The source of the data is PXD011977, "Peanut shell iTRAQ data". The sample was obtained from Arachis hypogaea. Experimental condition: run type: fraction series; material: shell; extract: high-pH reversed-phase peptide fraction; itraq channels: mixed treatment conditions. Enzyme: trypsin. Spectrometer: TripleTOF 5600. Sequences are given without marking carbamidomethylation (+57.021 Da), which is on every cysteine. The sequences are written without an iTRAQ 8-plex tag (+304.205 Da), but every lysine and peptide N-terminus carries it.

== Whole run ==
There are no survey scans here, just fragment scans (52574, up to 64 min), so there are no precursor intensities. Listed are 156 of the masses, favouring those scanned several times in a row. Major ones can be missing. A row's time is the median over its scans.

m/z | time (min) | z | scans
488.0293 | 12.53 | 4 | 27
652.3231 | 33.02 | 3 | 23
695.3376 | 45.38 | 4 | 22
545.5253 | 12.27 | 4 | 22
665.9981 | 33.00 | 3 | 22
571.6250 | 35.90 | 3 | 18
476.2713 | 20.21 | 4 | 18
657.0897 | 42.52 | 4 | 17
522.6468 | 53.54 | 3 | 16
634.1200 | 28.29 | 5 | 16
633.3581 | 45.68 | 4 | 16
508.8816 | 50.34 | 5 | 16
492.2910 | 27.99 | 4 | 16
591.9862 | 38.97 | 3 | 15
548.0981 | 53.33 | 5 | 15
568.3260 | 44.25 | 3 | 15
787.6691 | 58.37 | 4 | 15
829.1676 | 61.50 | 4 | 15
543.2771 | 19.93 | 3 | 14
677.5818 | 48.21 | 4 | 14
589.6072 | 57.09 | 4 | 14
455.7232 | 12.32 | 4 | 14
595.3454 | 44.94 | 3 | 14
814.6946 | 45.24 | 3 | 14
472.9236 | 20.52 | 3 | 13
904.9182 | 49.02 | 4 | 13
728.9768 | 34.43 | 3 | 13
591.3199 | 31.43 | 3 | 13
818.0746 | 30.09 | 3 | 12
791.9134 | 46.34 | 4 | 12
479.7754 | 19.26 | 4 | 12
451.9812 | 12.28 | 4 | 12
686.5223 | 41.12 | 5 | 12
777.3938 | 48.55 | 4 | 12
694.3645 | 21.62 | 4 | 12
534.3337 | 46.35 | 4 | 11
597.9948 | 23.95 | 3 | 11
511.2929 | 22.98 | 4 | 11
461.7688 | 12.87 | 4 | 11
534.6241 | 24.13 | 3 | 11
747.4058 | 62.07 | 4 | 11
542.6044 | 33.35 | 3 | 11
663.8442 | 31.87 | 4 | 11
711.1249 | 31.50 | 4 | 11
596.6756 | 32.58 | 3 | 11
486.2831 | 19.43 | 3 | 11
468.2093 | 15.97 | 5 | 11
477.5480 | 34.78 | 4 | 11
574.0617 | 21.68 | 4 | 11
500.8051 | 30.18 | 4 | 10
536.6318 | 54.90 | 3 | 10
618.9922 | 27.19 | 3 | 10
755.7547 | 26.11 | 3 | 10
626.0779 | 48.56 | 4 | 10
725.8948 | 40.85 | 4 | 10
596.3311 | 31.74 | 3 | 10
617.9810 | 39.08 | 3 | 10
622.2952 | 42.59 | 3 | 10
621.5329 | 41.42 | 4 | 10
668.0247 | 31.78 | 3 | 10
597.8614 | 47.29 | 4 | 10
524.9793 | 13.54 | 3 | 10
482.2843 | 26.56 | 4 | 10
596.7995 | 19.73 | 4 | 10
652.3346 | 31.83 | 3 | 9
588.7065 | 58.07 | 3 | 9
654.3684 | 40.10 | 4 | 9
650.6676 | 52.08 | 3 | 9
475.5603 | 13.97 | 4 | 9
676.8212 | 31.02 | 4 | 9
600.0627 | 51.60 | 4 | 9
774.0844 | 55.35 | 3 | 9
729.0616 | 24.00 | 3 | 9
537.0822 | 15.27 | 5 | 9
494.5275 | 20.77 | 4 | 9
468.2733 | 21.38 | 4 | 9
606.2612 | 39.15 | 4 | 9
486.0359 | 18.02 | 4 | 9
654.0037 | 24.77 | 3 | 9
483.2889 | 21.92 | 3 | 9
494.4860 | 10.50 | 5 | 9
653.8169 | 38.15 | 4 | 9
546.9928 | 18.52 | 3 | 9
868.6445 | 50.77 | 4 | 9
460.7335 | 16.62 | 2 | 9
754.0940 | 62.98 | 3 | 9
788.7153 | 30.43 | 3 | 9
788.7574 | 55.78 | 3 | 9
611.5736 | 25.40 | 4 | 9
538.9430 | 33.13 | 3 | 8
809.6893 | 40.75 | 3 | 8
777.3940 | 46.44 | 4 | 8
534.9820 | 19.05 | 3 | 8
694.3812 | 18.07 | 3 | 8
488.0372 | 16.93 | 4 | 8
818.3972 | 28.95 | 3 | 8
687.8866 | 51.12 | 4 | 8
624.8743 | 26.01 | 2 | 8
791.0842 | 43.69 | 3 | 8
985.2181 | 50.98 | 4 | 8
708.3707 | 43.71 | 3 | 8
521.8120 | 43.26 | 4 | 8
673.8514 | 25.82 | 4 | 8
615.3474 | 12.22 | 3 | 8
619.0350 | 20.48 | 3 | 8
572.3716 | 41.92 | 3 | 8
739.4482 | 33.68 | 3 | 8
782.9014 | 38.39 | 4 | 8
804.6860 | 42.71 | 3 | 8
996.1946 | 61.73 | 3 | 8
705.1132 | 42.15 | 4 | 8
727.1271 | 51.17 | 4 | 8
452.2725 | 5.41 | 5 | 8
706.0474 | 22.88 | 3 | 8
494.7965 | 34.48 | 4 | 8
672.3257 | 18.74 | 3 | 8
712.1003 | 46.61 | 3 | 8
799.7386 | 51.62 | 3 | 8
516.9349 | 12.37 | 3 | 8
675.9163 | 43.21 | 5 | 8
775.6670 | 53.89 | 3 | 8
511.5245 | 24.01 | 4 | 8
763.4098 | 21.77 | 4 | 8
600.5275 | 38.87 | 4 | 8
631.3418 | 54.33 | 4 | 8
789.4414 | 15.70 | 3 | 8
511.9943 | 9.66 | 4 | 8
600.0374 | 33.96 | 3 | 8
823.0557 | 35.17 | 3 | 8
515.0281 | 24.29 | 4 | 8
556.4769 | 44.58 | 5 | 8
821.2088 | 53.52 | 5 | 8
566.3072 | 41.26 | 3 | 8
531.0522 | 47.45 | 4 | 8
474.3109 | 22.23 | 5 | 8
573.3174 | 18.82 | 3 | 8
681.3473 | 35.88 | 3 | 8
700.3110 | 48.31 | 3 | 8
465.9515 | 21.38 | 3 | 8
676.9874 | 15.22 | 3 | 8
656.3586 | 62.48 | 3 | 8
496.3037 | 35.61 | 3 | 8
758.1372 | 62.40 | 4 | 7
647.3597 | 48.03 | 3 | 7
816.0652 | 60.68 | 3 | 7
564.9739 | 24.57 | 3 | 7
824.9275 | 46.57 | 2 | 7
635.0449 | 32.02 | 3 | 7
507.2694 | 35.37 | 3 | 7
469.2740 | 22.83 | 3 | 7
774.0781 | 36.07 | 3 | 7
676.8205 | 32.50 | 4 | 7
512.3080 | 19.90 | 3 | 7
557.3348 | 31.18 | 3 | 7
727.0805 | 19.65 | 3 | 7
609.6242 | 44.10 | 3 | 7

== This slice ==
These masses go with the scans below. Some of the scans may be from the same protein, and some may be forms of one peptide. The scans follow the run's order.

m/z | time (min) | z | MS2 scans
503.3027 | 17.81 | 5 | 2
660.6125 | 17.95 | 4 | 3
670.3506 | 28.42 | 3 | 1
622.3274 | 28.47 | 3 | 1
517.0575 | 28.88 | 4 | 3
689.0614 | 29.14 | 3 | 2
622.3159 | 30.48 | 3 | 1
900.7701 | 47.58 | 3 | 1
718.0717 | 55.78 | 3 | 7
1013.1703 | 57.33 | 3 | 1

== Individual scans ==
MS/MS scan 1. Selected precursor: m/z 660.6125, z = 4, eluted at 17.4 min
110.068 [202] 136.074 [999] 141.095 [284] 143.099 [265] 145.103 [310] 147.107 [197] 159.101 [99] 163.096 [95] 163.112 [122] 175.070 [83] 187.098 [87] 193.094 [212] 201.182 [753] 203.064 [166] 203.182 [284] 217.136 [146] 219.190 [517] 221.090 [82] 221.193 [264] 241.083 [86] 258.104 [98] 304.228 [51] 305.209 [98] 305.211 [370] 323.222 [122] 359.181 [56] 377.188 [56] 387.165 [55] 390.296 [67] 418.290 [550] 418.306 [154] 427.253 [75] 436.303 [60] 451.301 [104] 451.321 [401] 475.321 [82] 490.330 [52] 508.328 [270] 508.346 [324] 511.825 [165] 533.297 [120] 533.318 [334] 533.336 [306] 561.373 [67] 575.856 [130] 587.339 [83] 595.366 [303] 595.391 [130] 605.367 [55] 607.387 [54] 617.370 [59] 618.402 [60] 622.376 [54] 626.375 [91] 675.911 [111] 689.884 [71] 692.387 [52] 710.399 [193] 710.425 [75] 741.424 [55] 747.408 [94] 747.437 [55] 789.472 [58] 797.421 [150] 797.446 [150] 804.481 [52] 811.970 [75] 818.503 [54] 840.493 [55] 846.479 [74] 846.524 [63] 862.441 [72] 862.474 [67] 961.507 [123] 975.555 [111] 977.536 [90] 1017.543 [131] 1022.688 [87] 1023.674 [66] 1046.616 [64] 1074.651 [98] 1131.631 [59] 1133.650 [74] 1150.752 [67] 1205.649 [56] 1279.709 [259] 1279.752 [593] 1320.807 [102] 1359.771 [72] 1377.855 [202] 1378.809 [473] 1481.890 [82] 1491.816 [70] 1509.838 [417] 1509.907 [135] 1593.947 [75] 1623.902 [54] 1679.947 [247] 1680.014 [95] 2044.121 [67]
Leading candidate: IDGKQEVMIGYSDSGK (very strong)
Peak assignments: 451.321 -> y1 +K | 508.346 -> y2 +G | 595.366 -> y3 +S | 710.399 -> y4 +D | 797.421 -> y5 +S | 418.290 -> b1 +I | 533.318 -> b2 +D | 511.825 -> b4++ +GK | 575.856 -> b5++ +Q | 1279.752 -> b6 +E | 1378.809 -> b7 +V | 1509.838 -> b8 +M | 811.970 -> b9++ +I | 1679.947 -> b10 +G | 840.493 -> b10++ | 490.330 -> y2-H2O | 692.387 -> y4-H2O | 1491.816 -> b8-H2O | 390.296 -> a1 | 789.472 -> internal-KQEV | 136.074 -> Imm-Y | 305.211 -> intact tag

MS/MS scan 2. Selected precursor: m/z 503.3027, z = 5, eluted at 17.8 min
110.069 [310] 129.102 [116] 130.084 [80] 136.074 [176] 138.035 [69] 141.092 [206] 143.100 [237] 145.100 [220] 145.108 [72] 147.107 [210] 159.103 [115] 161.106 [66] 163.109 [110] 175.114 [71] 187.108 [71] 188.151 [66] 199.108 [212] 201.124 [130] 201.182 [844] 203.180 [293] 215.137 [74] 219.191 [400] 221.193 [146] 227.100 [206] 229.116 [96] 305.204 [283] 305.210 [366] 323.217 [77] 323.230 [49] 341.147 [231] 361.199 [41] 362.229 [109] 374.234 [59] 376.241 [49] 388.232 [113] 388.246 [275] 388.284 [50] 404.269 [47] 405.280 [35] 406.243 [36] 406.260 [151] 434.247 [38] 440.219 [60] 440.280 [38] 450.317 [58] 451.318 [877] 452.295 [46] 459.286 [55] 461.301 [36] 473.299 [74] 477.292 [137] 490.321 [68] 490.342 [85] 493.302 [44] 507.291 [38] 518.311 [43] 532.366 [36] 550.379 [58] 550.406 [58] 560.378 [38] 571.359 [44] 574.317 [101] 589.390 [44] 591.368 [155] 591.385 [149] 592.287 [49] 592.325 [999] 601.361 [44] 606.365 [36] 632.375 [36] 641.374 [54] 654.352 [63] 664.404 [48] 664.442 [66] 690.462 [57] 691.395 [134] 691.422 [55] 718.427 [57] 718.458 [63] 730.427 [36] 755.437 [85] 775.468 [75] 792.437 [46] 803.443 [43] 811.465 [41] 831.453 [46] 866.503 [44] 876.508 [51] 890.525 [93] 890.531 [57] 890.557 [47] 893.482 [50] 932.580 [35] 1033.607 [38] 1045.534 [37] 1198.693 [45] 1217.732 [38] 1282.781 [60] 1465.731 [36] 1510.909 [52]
Leading candidate: TADVTGKVELPENVK (very strong)
Peak assignments: 451.318 -> y1 +K | 550.379 -> y2 +V | 664.442 -> y3 +N | 890.525 -> y5 +PE | 406.260 -> b1 +T | 477.292 -> b2 +A | 592.325 -> b3 +D | 691.395 -> b4 +V | 792.437 -> b5 +T | 641.374 -> b7++ +GK | 755.437 -> b9++ +VE | 775.468 -> y4-H2O | 388.232 -> y4-H2O++ | 493.302 -> y6-H2O++ | 459.286 -> b2-H2O | 574.317 -> b3-H2O | 831.453 -> b6-H2O | 632.375 -> b7-H2O++ | 341.147 -> internal-PEN | 305.210 -> intact tag

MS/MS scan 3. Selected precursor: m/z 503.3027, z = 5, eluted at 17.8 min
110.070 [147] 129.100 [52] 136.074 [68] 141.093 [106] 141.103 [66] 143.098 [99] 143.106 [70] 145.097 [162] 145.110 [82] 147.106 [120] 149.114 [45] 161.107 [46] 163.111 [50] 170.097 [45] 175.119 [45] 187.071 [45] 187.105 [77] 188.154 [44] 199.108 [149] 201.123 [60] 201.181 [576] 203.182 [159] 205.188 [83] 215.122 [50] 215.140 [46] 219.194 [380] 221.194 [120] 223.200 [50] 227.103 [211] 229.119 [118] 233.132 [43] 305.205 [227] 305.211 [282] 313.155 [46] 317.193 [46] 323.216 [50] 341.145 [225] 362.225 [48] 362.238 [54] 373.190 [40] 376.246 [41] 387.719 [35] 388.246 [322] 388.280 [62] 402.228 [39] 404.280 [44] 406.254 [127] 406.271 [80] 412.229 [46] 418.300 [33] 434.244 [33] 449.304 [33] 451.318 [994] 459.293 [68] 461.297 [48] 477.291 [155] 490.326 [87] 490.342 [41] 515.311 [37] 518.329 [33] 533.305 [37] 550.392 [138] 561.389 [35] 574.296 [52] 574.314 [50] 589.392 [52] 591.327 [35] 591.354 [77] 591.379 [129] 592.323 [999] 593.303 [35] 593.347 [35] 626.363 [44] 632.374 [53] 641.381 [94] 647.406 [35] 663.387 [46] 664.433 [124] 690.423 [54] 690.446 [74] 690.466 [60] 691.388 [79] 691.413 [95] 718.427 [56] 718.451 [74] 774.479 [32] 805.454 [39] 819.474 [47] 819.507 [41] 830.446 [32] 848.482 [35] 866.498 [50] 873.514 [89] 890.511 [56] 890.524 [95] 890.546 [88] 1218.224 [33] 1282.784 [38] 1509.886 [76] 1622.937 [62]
The same precursor as scan 2 and at about the same time. Shared peaks include scan 2's b2, b3, b4, b7++, y1, y2, y3 and y5.
Leading candidate: TADVTGKVELPENVK (very strong)
Peak assignments: 451.318 -> y1 +K | 550.392 -> y2 +V | 664.433 -> y3 +N | 890.524 -> y5 +PE | 406.254 -> b1 +T | 477.291 -> b2 +A | 592.323 -> b3 +D | 691.388 -> b4 +V | 641.381 -> b7++ +TGK | 1509.886 -> b9 +VE | 1622.937 -> b10 +L | 647.406 -> y3-NH3 | 873.514 -> y5-NH3 | 459.293 -> b2-H2O | 574.314 -> b3-H2O | 632.374 -> b7-H2O++ | 449.304 -> a2 | 341.145 -> internal-PEN | 591.379 -> internal-TGK | 690.446 -> internal-VTGK | 305.211 -> intact tag

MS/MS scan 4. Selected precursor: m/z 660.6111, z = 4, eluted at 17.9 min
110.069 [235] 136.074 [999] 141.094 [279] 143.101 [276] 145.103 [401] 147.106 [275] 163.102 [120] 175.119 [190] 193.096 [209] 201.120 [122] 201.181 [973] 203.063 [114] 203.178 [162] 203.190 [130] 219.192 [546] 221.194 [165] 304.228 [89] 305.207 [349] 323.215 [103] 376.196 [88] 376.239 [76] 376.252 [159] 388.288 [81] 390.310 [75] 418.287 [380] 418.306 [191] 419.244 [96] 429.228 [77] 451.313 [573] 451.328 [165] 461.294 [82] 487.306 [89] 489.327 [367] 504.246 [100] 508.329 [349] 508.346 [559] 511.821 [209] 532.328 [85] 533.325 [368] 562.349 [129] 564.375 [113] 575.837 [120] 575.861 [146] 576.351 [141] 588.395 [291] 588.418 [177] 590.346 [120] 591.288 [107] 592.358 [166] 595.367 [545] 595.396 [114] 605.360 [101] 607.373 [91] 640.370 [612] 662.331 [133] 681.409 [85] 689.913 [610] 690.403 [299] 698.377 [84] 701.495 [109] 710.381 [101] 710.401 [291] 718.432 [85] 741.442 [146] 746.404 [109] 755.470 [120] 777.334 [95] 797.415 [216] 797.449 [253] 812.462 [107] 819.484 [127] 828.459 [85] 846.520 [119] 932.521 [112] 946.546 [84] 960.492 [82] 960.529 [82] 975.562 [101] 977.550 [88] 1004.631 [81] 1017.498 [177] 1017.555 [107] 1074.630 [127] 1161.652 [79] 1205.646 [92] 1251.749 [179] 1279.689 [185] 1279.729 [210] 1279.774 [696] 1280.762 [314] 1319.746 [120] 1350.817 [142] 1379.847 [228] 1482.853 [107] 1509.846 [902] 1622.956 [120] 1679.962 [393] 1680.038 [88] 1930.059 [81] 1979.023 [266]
The same precursor as scan 1. Recurring here: scan 1's b6, b8, b10, y1, y2, y3, y4 and y5.
Leading candidate: IDGKQEVMIGYSDSGK (very strong)
Peak assignments: 451.313 -> y1 +K | 508.346 -> y2 +G | 595.367 -> y3 +S | 710.401 -> y4 +D | 797.415 -> y5 +S | 960.492 -> y6 +Y | 1017.498 -> y7 +G | 533.325 -> b2 +ID | 590.346 -> b3 +G | 511.821 -> b4++ +K | 575.861 -> b5++ +Q | 1279.729 -> b6 +E | 640.370 -> b6++ | 689.913 -> b7++ +V | 1509.846 -> b8 +M | 1622.956 -> b9 +I | 1679.962 -> b10 +G | 1930.059 -> b12 +YS | 1004.631 -> b4-H2O | 681.409 -> b7-NH3++ | 562.349 -> a3 | 1251.749 -> a6 | 605.360 -> internal-DGK | 690.403 -> internal-KQE | 136.074 -> Imm-Y

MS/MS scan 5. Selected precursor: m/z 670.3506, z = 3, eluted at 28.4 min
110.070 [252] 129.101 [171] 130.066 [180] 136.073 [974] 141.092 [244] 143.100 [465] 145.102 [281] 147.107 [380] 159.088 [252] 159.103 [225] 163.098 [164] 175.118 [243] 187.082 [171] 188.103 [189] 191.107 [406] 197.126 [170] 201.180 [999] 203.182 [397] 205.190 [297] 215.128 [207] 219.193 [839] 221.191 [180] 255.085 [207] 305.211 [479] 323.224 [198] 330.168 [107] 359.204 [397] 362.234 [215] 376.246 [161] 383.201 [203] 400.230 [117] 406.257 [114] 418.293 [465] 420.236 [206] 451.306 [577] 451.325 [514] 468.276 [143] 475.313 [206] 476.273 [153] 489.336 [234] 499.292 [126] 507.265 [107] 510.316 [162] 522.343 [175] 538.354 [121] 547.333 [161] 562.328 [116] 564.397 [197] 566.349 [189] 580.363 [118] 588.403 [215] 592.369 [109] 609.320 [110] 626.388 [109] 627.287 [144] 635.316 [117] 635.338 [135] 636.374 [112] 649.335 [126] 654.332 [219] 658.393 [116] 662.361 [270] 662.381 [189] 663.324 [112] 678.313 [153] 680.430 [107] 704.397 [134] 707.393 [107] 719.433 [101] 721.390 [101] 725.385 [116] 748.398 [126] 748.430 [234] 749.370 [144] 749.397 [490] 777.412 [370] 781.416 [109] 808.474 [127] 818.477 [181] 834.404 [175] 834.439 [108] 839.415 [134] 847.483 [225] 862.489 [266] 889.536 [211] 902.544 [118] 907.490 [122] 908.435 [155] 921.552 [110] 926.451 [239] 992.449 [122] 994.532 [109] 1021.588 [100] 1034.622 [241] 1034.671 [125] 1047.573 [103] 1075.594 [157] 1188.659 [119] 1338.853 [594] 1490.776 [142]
Leading candidate: DSIELVGGVGYDVPAGR with an M+1 precursor (strong)
Peak assignments: 175.118 -> y1 +R | 400.230 -> y4 +PAG | 499.292 -> y5 +V | 834.404 -> y8 +GYD | 420.236 -> b1 +D | 507.265 -> b2 +S | 749.397 -> b4 +IE | 862.489 -> b5 +L | 1075.594 -> b8 +VGG | 383.201 -> y4-NH3 | 592.369 -> a3 | 136.073 -> Imm-Y | 305.211 -> intact tag

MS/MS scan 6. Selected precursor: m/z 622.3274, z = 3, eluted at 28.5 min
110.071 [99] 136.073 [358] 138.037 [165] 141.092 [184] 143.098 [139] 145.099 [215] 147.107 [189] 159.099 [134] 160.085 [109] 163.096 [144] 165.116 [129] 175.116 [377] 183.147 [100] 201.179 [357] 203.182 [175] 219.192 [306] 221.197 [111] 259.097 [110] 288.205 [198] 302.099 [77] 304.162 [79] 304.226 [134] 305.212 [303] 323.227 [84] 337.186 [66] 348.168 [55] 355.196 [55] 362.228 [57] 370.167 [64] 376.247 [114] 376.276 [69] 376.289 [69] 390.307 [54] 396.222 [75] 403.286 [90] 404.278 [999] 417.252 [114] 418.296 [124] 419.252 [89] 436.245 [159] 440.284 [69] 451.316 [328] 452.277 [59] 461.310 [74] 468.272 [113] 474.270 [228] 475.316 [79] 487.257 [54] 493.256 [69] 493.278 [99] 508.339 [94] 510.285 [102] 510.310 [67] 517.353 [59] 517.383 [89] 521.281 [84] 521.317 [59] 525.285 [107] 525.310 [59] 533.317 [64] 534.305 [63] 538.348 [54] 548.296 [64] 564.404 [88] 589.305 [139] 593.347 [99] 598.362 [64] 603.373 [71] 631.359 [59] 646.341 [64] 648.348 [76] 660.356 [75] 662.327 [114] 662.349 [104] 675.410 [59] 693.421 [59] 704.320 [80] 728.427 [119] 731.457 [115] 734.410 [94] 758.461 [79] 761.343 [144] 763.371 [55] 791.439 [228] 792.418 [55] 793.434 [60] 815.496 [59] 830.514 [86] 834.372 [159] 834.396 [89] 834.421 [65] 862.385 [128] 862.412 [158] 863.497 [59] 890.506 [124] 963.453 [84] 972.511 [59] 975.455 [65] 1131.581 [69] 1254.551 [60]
Leading candidate: MGQIGVLTGDDGEIR (very strong)
Peak assignments: 175.116 -> y1 +R | 288.205 -> y2 +I | 417.252 -> y3 +E | 474.270 -> y4 +G | 589.305 -> y5 +D | 704.320 -> y6 +D | 761.343 -> y7 +G | 862.385 -> y8 +T | 975.455 -> y9 +L | 1131.581 -> y11 +GV | 436.245 -> b1 +M | 493.278 -> b2 +G | 734.410 -> b4 +QI | 791.439 -> b5 +G | 890.506 -> b6 +V | 593.347 -> a3 | 305.212 -> intact tag

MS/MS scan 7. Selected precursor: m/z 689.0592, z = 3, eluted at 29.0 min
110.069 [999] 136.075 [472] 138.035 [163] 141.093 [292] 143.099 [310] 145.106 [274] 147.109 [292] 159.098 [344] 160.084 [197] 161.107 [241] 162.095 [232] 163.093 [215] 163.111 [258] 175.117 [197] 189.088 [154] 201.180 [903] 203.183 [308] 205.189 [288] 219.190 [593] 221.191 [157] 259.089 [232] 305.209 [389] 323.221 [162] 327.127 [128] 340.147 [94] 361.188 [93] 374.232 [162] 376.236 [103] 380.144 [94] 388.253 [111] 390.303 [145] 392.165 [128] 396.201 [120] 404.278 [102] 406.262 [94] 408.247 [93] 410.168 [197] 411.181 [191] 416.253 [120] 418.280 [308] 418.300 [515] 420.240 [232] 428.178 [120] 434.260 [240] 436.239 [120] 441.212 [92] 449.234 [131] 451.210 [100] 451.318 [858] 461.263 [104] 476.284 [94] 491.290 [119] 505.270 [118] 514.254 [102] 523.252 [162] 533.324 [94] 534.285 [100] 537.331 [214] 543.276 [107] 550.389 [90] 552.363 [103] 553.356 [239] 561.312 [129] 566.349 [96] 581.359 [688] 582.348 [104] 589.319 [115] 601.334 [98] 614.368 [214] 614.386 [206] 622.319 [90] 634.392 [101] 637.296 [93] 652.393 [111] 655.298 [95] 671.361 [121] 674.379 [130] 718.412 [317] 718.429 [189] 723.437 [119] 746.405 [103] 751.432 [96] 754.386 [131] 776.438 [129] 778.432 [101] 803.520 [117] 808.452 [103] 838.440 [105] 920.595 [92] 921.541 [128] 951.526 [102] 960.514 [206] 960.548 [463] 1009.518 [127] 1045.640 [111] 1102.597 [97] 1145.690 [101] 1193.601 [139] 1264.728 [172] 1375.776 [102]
Leading candidate: LYHLEIALGHYK (very strong)
Peak assignments: 451.318 -> y1 +K | 614.386 -> y2 +Y | 751.432 -> y3 +H | 808.452 -> y4 +G | 921.541 -> y5 +L | 418.300 -> b1 +L | 581.359 -> b2 +Y | 718.412 -> b3 +H | 416.253 -> b4++ +L | 960.548 -> b5 +E | 390.303 -> a1 | 553.356 -> a2 | 110.069 -> Imm-H | 136.075 -> Imm-Y

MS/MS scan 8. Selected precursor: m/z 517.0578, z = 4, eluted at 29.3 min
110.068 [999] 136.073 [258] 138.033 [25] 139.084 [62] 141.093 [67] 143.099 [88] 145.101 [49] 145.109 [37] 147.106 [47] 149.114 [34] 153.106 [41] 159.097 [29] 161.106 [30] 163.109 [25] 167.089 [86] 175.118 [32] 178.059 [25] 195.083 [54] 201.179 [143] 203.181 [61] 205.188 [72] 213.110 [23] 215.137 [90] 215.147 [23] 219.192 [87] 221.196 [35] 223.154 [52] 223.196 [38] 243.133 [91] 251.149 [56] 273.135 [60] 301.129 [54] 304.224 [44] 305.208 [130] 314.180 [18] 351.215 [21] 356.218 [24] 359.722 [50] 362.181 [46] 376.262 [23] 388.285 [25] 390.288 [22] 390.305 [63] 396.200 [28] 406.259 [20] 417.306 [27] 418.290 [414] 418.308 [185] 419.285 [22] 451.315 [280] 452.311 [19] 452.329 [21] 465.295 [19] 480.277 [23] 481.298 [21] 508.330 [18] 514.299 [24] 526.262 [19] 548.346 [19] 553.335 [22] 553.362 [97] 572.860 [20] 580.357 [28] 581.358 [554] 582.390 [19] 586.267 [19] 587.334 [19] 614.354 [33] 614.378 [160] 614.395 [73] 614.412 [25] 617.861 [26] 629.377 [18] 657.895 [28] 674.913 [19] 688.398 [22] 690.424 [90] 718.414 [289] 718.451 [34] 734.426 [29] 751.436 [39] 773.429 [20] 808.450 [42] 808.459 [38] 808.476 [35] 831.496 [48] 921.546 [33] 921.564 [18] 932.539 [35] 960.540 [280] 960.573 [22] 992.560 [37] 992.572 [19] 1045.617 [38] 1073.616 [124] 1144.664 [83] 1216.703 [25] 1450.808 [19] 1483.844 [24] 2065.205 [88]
The same neutral mass as scan 7, at another charge and at about the same time. Recurring here: scan 7's b2, b3, b5, y1, y2, y3, y4 and y5.
Leading candidate: LYHLEIALGHYK (very strong)
Peak assignments: 451.315 -> y1 +K | 614.378 -> y2 +Y | 751.436 -> y3 +H | 251.149 -> y3+++ | 808.459 -> y4 +G | 921.546 -> y5 +L | 992.572 -> y6 +A | 553.335 -> y7++ +I | 617.861 -> y8++ +E | 418.290 -> b1 +L | 581.358 -> b2 +Y | 718.414 -> b3 +H | 831.496 -> b4 +L | 960.540 -> b5 +E | 1073.616 -> b6 +I | 1144.664 -> b7 +A | 629.377 -> b8++ +L | 657.895 -> b9++ +G | 1216.703 -> y8-H2O | 734.426 -> y10-NH3++ | 390.305 -> a1 | 553.362 -> a2 | 690.424 -> a3 | 932.539 -> a5 | 2065.205 -> precursor | 215.137 -> internal-LE-CO | 243.133 -> internal-LE | 273.135 -> internal-YH-CO | 301.129 -> internal-YH | 356.218 -> internal-LEI | 110.068 -> Imm-H | 136.073 -> Imm-Y

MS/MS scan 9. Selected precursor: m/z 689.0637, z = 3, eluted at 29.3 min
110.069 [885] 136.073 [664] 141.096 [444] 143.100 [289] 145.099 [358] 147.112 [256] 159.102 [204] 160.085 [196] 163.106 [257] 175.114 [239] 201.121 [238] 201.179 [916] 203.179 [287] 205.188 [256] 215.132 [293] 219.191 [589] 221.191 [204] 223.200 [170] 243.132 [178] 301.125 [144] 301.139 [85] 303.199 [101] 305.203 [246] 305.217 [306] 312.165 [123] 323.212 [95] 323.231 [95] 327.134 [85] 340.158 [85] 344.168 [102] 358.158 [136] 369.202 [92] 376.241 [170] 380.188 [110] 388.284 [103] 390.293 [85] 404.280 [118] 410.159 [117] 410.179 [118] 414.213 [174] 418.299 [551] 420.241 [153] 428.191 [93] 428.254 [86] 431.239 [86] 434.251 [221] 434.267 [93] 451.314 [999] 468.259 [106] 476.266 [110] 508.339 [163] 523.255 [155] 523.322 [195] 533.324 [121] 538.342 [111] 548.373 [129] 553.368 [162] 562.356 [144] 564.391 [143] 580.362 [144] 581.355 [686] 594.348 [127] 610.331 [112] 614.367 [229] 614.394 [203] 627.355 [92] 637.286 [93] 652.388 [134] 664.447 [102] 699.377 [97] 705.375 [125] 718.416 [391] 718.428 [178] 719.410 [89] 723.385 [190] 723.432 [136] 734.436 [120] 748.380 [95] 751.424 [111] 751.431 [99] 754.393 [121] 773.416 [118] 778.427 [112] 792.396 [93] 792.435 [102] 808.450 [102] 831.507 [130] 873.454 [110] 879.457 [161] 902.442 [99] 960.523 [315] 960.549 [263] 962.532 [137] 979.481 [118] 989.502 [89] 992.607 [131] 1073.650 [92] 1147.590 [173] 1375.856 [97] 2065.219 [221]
Same precursor as scan 7 and at about the same time. Recurring here: that scan's b1, b2, b3, b5, y1, y2, y3 and y4.
Leading candidate: LYHLEIALGHYK (very strong)
Peak assignments: 451.314 -> y1 +K | 614.394 -> y2 +Y | 751.431 -> y3 +H | 808.450 -> y4 +G | 418.299 -> b1 +L | 581.355 -> b2 +Y | 718.416 -> b3 +H | 831.507 -> b4 +L | 960.549 -> b5 +E | 1073.650 -> b6 +I | 553.368 -> a2 | 414.213 -> internal-YHL | 110.069 -> Imm-H | 136.073 -> Imm-Y

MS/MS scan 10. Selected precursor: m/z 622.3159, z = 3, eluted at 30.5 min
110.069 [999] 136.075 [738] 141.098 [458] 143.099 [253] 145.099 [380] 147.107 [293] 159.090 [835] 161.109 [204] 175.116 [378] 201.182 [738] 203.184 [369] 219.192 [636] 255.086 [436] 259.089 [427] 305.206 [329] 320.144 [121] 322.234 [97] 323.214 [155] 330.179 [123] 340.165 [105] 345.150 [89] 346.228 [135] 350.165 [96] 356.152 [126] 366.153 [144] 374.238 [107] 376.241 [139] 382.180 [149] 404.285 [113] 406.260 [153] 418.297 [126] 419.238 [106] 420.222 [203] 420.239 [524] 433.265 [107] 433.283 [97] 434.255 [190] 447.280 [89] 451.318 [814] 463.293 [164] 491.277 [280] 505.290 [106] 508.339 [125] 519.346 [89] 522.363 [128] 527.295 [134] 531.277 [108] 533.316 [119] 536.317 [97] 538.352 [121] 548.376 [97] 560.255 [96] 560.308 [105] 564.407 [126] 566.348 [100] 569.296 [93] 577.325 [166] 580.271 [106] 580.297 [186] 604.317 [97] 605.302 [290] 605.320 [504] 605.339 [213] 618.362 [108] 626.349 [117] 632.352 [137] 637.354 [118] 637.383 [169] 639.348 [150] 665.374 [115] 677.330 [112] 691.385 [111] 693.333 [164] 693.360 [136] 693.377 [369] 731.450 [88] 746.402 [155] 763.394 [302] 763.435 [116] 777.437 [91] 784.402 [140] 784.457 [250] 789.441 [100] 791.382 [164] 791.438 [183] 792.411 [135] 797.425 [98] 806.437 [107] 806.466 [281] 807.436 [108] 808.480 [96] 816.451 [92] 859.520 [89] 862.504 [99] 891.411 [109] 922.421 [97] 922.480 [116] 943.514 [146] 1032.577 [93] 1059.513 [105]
Leading candidate: DANWMHILYQNR (very strong)
Peak assignments: 175.116 -> y1 +R | 693.360 -> y5 | 806.466 -> y6 +I | 943.514 -> y7 +H | 420.239 -> b1 +D | 491.277 -> b2 +A | 605.320 -> b3 +N | 922.421 -> b5 +WM | 1059.513 -> b6 +H | 577.325 -> a3 | 527.295 -> internal-HILY | 110.069 -> Imm-H | 136.075 -> Imm-Y | 159.090 -> Imm-W

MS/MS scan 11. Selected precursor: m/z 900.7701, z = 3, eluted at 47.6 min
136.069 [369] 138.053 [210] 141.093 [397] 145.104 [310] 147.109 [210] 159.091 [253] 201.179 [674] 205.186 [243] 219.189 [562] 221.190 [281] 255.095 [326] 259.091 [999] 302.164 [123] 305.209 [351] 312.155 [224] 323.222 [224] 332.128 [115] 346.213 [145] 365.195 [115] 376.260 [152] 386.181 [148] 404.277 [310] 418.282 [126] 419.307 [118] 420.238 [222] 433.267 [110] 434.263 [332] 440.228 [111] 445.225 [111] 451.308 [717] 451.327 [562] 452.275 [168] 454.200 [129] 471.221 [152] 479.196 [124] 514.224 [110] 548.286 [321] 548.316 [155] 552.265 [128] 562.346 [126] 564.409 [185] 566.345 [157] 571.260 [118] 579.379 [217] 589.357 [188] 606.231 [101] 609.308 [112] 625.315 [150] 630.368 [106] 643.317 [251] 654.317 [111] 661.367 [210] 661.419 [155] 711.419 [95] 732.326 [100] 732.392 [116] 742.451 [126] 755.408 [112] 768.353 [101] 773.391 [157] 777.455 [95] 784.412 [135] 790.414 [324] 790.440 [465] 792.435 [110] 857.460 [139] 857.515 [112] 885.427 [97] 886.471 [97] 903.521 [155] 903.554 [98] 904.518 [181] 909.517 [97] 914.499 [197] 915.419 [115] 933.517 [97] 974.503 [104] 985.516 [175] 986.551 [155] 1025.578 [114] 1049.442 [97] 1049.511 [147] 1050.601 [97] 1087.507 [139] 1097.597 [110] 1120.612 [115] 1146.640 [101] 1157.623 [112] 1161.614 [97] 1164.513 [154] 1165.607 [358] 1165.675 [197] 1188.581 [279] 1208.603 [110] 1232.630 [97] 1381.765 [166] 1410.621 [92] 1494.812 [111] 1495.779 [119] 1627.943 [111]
Leading candidate: QN[Deamidated]LEIFDFSLTN[Deamidated]DDYQK (weak); else Q[Deamidated]NLEIFDFSLTN[Deamidated]DDYQK (weak)
Peak assignments (top candidate): 579.379 -> y2 +QK | 742.451 -> y3 +Y | 857.460 -> y4 +D | 1087.507 -> y6 +N[Deamidated]D | 1188.581 -> y7 +T | 433.267 -> b1 +Q | 790.414 -> b4 +N[Deamidated]LE | 903.521 -> b5 +I | 1165.607 -> b7 +FD | 562.346 -> y2-NH3 | 420.238 -> y4-H2O++ | 773.391 -> b4-NH3 | 886.471 -> b5-NH3 | 1495.779 -> b10-NH3

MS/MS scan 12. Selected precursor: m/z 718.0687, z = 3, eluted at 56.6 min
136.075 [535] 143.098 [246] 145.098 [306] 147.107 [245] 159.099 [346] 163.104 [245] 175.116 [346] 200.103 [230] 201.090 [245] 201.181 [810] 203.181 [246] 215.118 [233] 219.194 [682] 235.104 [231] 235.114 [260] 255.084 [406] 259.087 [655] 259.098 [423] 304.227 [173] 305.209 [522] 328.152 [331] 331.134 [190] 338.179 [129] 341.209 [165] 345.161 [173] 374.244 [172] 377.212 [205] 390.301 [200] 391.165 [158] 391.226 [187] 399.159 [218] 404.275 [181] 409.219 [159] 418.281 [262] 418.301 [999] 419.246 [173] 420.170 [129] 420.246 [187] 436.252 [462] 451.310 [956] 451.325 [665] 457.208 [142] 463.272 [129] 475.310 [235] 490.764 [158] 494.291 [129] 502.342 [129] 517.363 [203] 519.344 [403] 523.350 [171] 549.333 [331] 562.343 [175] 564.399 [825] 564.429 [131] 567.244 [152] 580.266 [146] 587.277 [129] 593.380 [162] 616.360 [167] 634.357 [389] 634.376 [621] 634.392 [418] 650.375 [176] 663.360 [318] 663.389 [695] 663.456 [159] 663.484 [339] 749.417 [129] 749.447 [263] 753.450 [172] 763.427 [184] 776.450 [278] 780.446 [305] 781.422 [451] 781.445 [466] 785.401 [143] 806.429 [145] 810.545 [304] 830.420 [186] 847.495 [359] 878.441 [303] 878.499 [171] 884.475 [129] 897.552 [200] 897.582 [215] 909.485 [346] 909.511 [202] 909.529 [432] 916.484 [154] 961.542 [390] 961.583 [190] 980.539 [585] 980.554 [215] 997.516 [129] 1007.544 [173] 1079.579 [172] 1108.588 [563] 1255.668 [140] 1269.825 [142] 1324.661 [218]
Leading candidate: MLNLANLAEEVQIAYR (strong)
Peak assignments: 175.116 -> y1 +R | 338.179 -> y2 +Y | 409.219 -> y3 +A | 749.417 -> y6 +VQI | 436.252 -> b1 +M | 549.333 -> b2 +L | 663.389 -> b3 +N | 776.450 -> b4 +L | 847.495 -> b5 +A | 961.542 -> b6 +N | 136.075 -> Imm-Y | 305.209 -> intact tag

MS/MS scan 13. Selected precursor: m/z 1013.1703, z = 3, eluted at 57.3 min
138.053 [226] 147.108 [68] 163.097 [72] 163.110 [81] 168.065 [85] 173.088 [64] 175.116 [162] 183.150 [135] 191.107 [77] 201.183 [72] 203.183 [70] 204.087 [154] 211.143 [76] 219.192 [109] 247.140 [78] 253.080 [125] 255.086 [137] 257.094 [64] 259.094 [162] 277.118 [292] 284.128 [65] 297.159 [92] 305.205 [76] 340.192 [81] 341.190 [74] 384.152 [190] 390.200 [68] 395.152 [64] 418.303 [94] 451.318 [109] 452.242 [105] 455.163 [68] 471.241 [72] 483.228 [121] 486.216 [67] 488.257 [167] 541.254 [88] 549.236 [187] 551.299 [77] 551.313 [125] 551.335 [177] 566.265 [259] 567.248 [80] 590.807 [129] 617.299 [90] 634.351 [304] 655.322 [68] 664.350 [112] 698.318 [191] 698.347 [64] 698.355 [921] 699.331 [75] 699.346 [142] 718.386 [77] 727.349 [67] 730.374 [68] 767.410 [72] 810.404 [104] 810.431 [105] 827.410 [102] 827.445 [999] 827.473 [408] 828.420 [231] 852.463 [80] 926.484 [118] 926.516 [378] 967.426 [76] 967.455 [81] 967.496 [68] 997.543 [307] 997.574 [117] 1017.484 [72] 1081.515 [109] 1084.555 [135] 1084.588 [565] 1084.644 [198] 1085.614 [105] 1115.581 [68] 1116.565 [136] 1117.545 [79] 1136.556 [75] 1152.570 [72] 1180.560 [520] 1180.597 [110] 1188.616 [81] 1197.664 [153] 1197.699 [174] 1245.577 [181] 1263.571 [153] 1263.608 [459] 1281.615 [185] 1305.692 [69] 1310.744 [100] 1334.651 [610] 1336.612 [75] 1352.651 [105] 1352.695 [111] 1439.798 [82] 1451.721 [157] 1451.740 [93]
Leading candidate: M[Oxidation]VM[Oxidation]PGDNVTAVFELISAVPLEQGQR (very strong)
Peak assignments: 175.116 -> y1 +R | 488.257 -> y4 +QGQ | 617.299 -> y5 +E | 730.374 -> y6 +L | 827.445 -> y7 +P | 926.516 -> y8 +V | 997.543 -> y9 +A | 1084.588 -> y10 +S | 1197.664 -> y11 +I | 1310.744 -> y12 +L | 1439.798 -> y13 +E | 452.242 -> b1 +M[Oxidation] | 551.313 -> b2 +V | 698.355 -> b3 +M[Oxidation] | 967.455 -> b6 +PGD | 1081.515 -> b7 +N | 1180.560 -> b8 +V | 1281.615 -> b9 +T | 1352.651 -> b10 +A | 1451.721 -> b11 +V | 810.404 -> y7-NH3 | 1084.555 -> y20-H2O++ | 634.351 -> b3-CH4SO | 1116.565 -> b8-CH4SO | 1263.608 -> b9-H2O | 1334.651 -> b10-H2O | 1152.570 -> a8 | 183.150 -> internal-PL-CO | 211.143 -> internal-PL | 277.118 -> internal-FE | 384.152 -> internal-PGDN | 390.200 -> internal-FEL

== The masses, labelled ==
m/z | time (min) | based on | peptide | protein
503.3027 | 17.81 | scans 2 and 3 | TADVTGKVELPENVK | a variant or close relative of Elongation factor Tu (A0A444YGW9)
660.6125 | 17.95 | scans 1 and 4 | IDGKQEVMIGYSDSGK | PEPC3
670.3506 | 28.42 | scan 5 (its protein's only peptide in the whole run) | DSIELVGGVGYDVPAGR with an M+1 precursor | Peroxidase (A0A444X4F6) (rests on one peptide)
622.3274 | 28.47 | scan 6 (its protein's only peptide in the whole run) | MGQIGVLTGDDGEIR | Peroxidase (A0A444X4F6) (rests on one peptide)
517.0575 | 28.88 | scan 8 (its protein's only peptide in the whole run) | LYHLEIALGHYK | GST N-terminal domain-containing protein (A0A445DQE6) (rests on one peptide)
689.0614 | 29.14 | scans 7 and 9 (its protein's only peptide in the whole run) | LYHLEIALGHYK | GST N-terminal domain-containing protein (A0A445DQE6) (rests on one peptide)
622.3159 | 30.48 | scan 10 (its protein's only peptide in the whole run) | DANWMHILYQNR | Nuclear pore complex protein NUP35 (A0A445E5I6) (rests on one peptide)
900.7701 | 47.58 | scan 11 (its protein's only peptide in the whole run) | QN[Deamidated]LEIFDFSLTN[Deamidated]DDYQK (site uncertain) | NADP-dependent oxidoreductase domain-containing protein (A0A445DX12) (rests on one peptide)
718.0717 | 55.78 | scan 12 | MLNLANLAEEVQIAYR | PEPC3
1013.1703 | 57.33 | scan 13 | M[Oxidation]VM[Oxidation]PGDNVTAVFELISAVPLEQGQR | Elongation factor Tu (A0A444YGW9)

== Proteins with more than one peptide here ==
- Scans 1, 4 and 12: 2 peptides of phosphoenolpyruvate carboxylase (PEPC3, C9W979). These scans cover residues 101-116 and 586-601 of its 966 residues.
- Scans 2, 3 and 13: 2 peptides of Elongation factor Tu (Ahy_B06g080075, A0A444YGW9) or of its close relatives.
- Scans 5 and 6: 2 peptides of Peroxidase (Ahy_B10g103957, A0A444X4F6). These scans cover residues 131-147 and 305-319 of its 327 residues.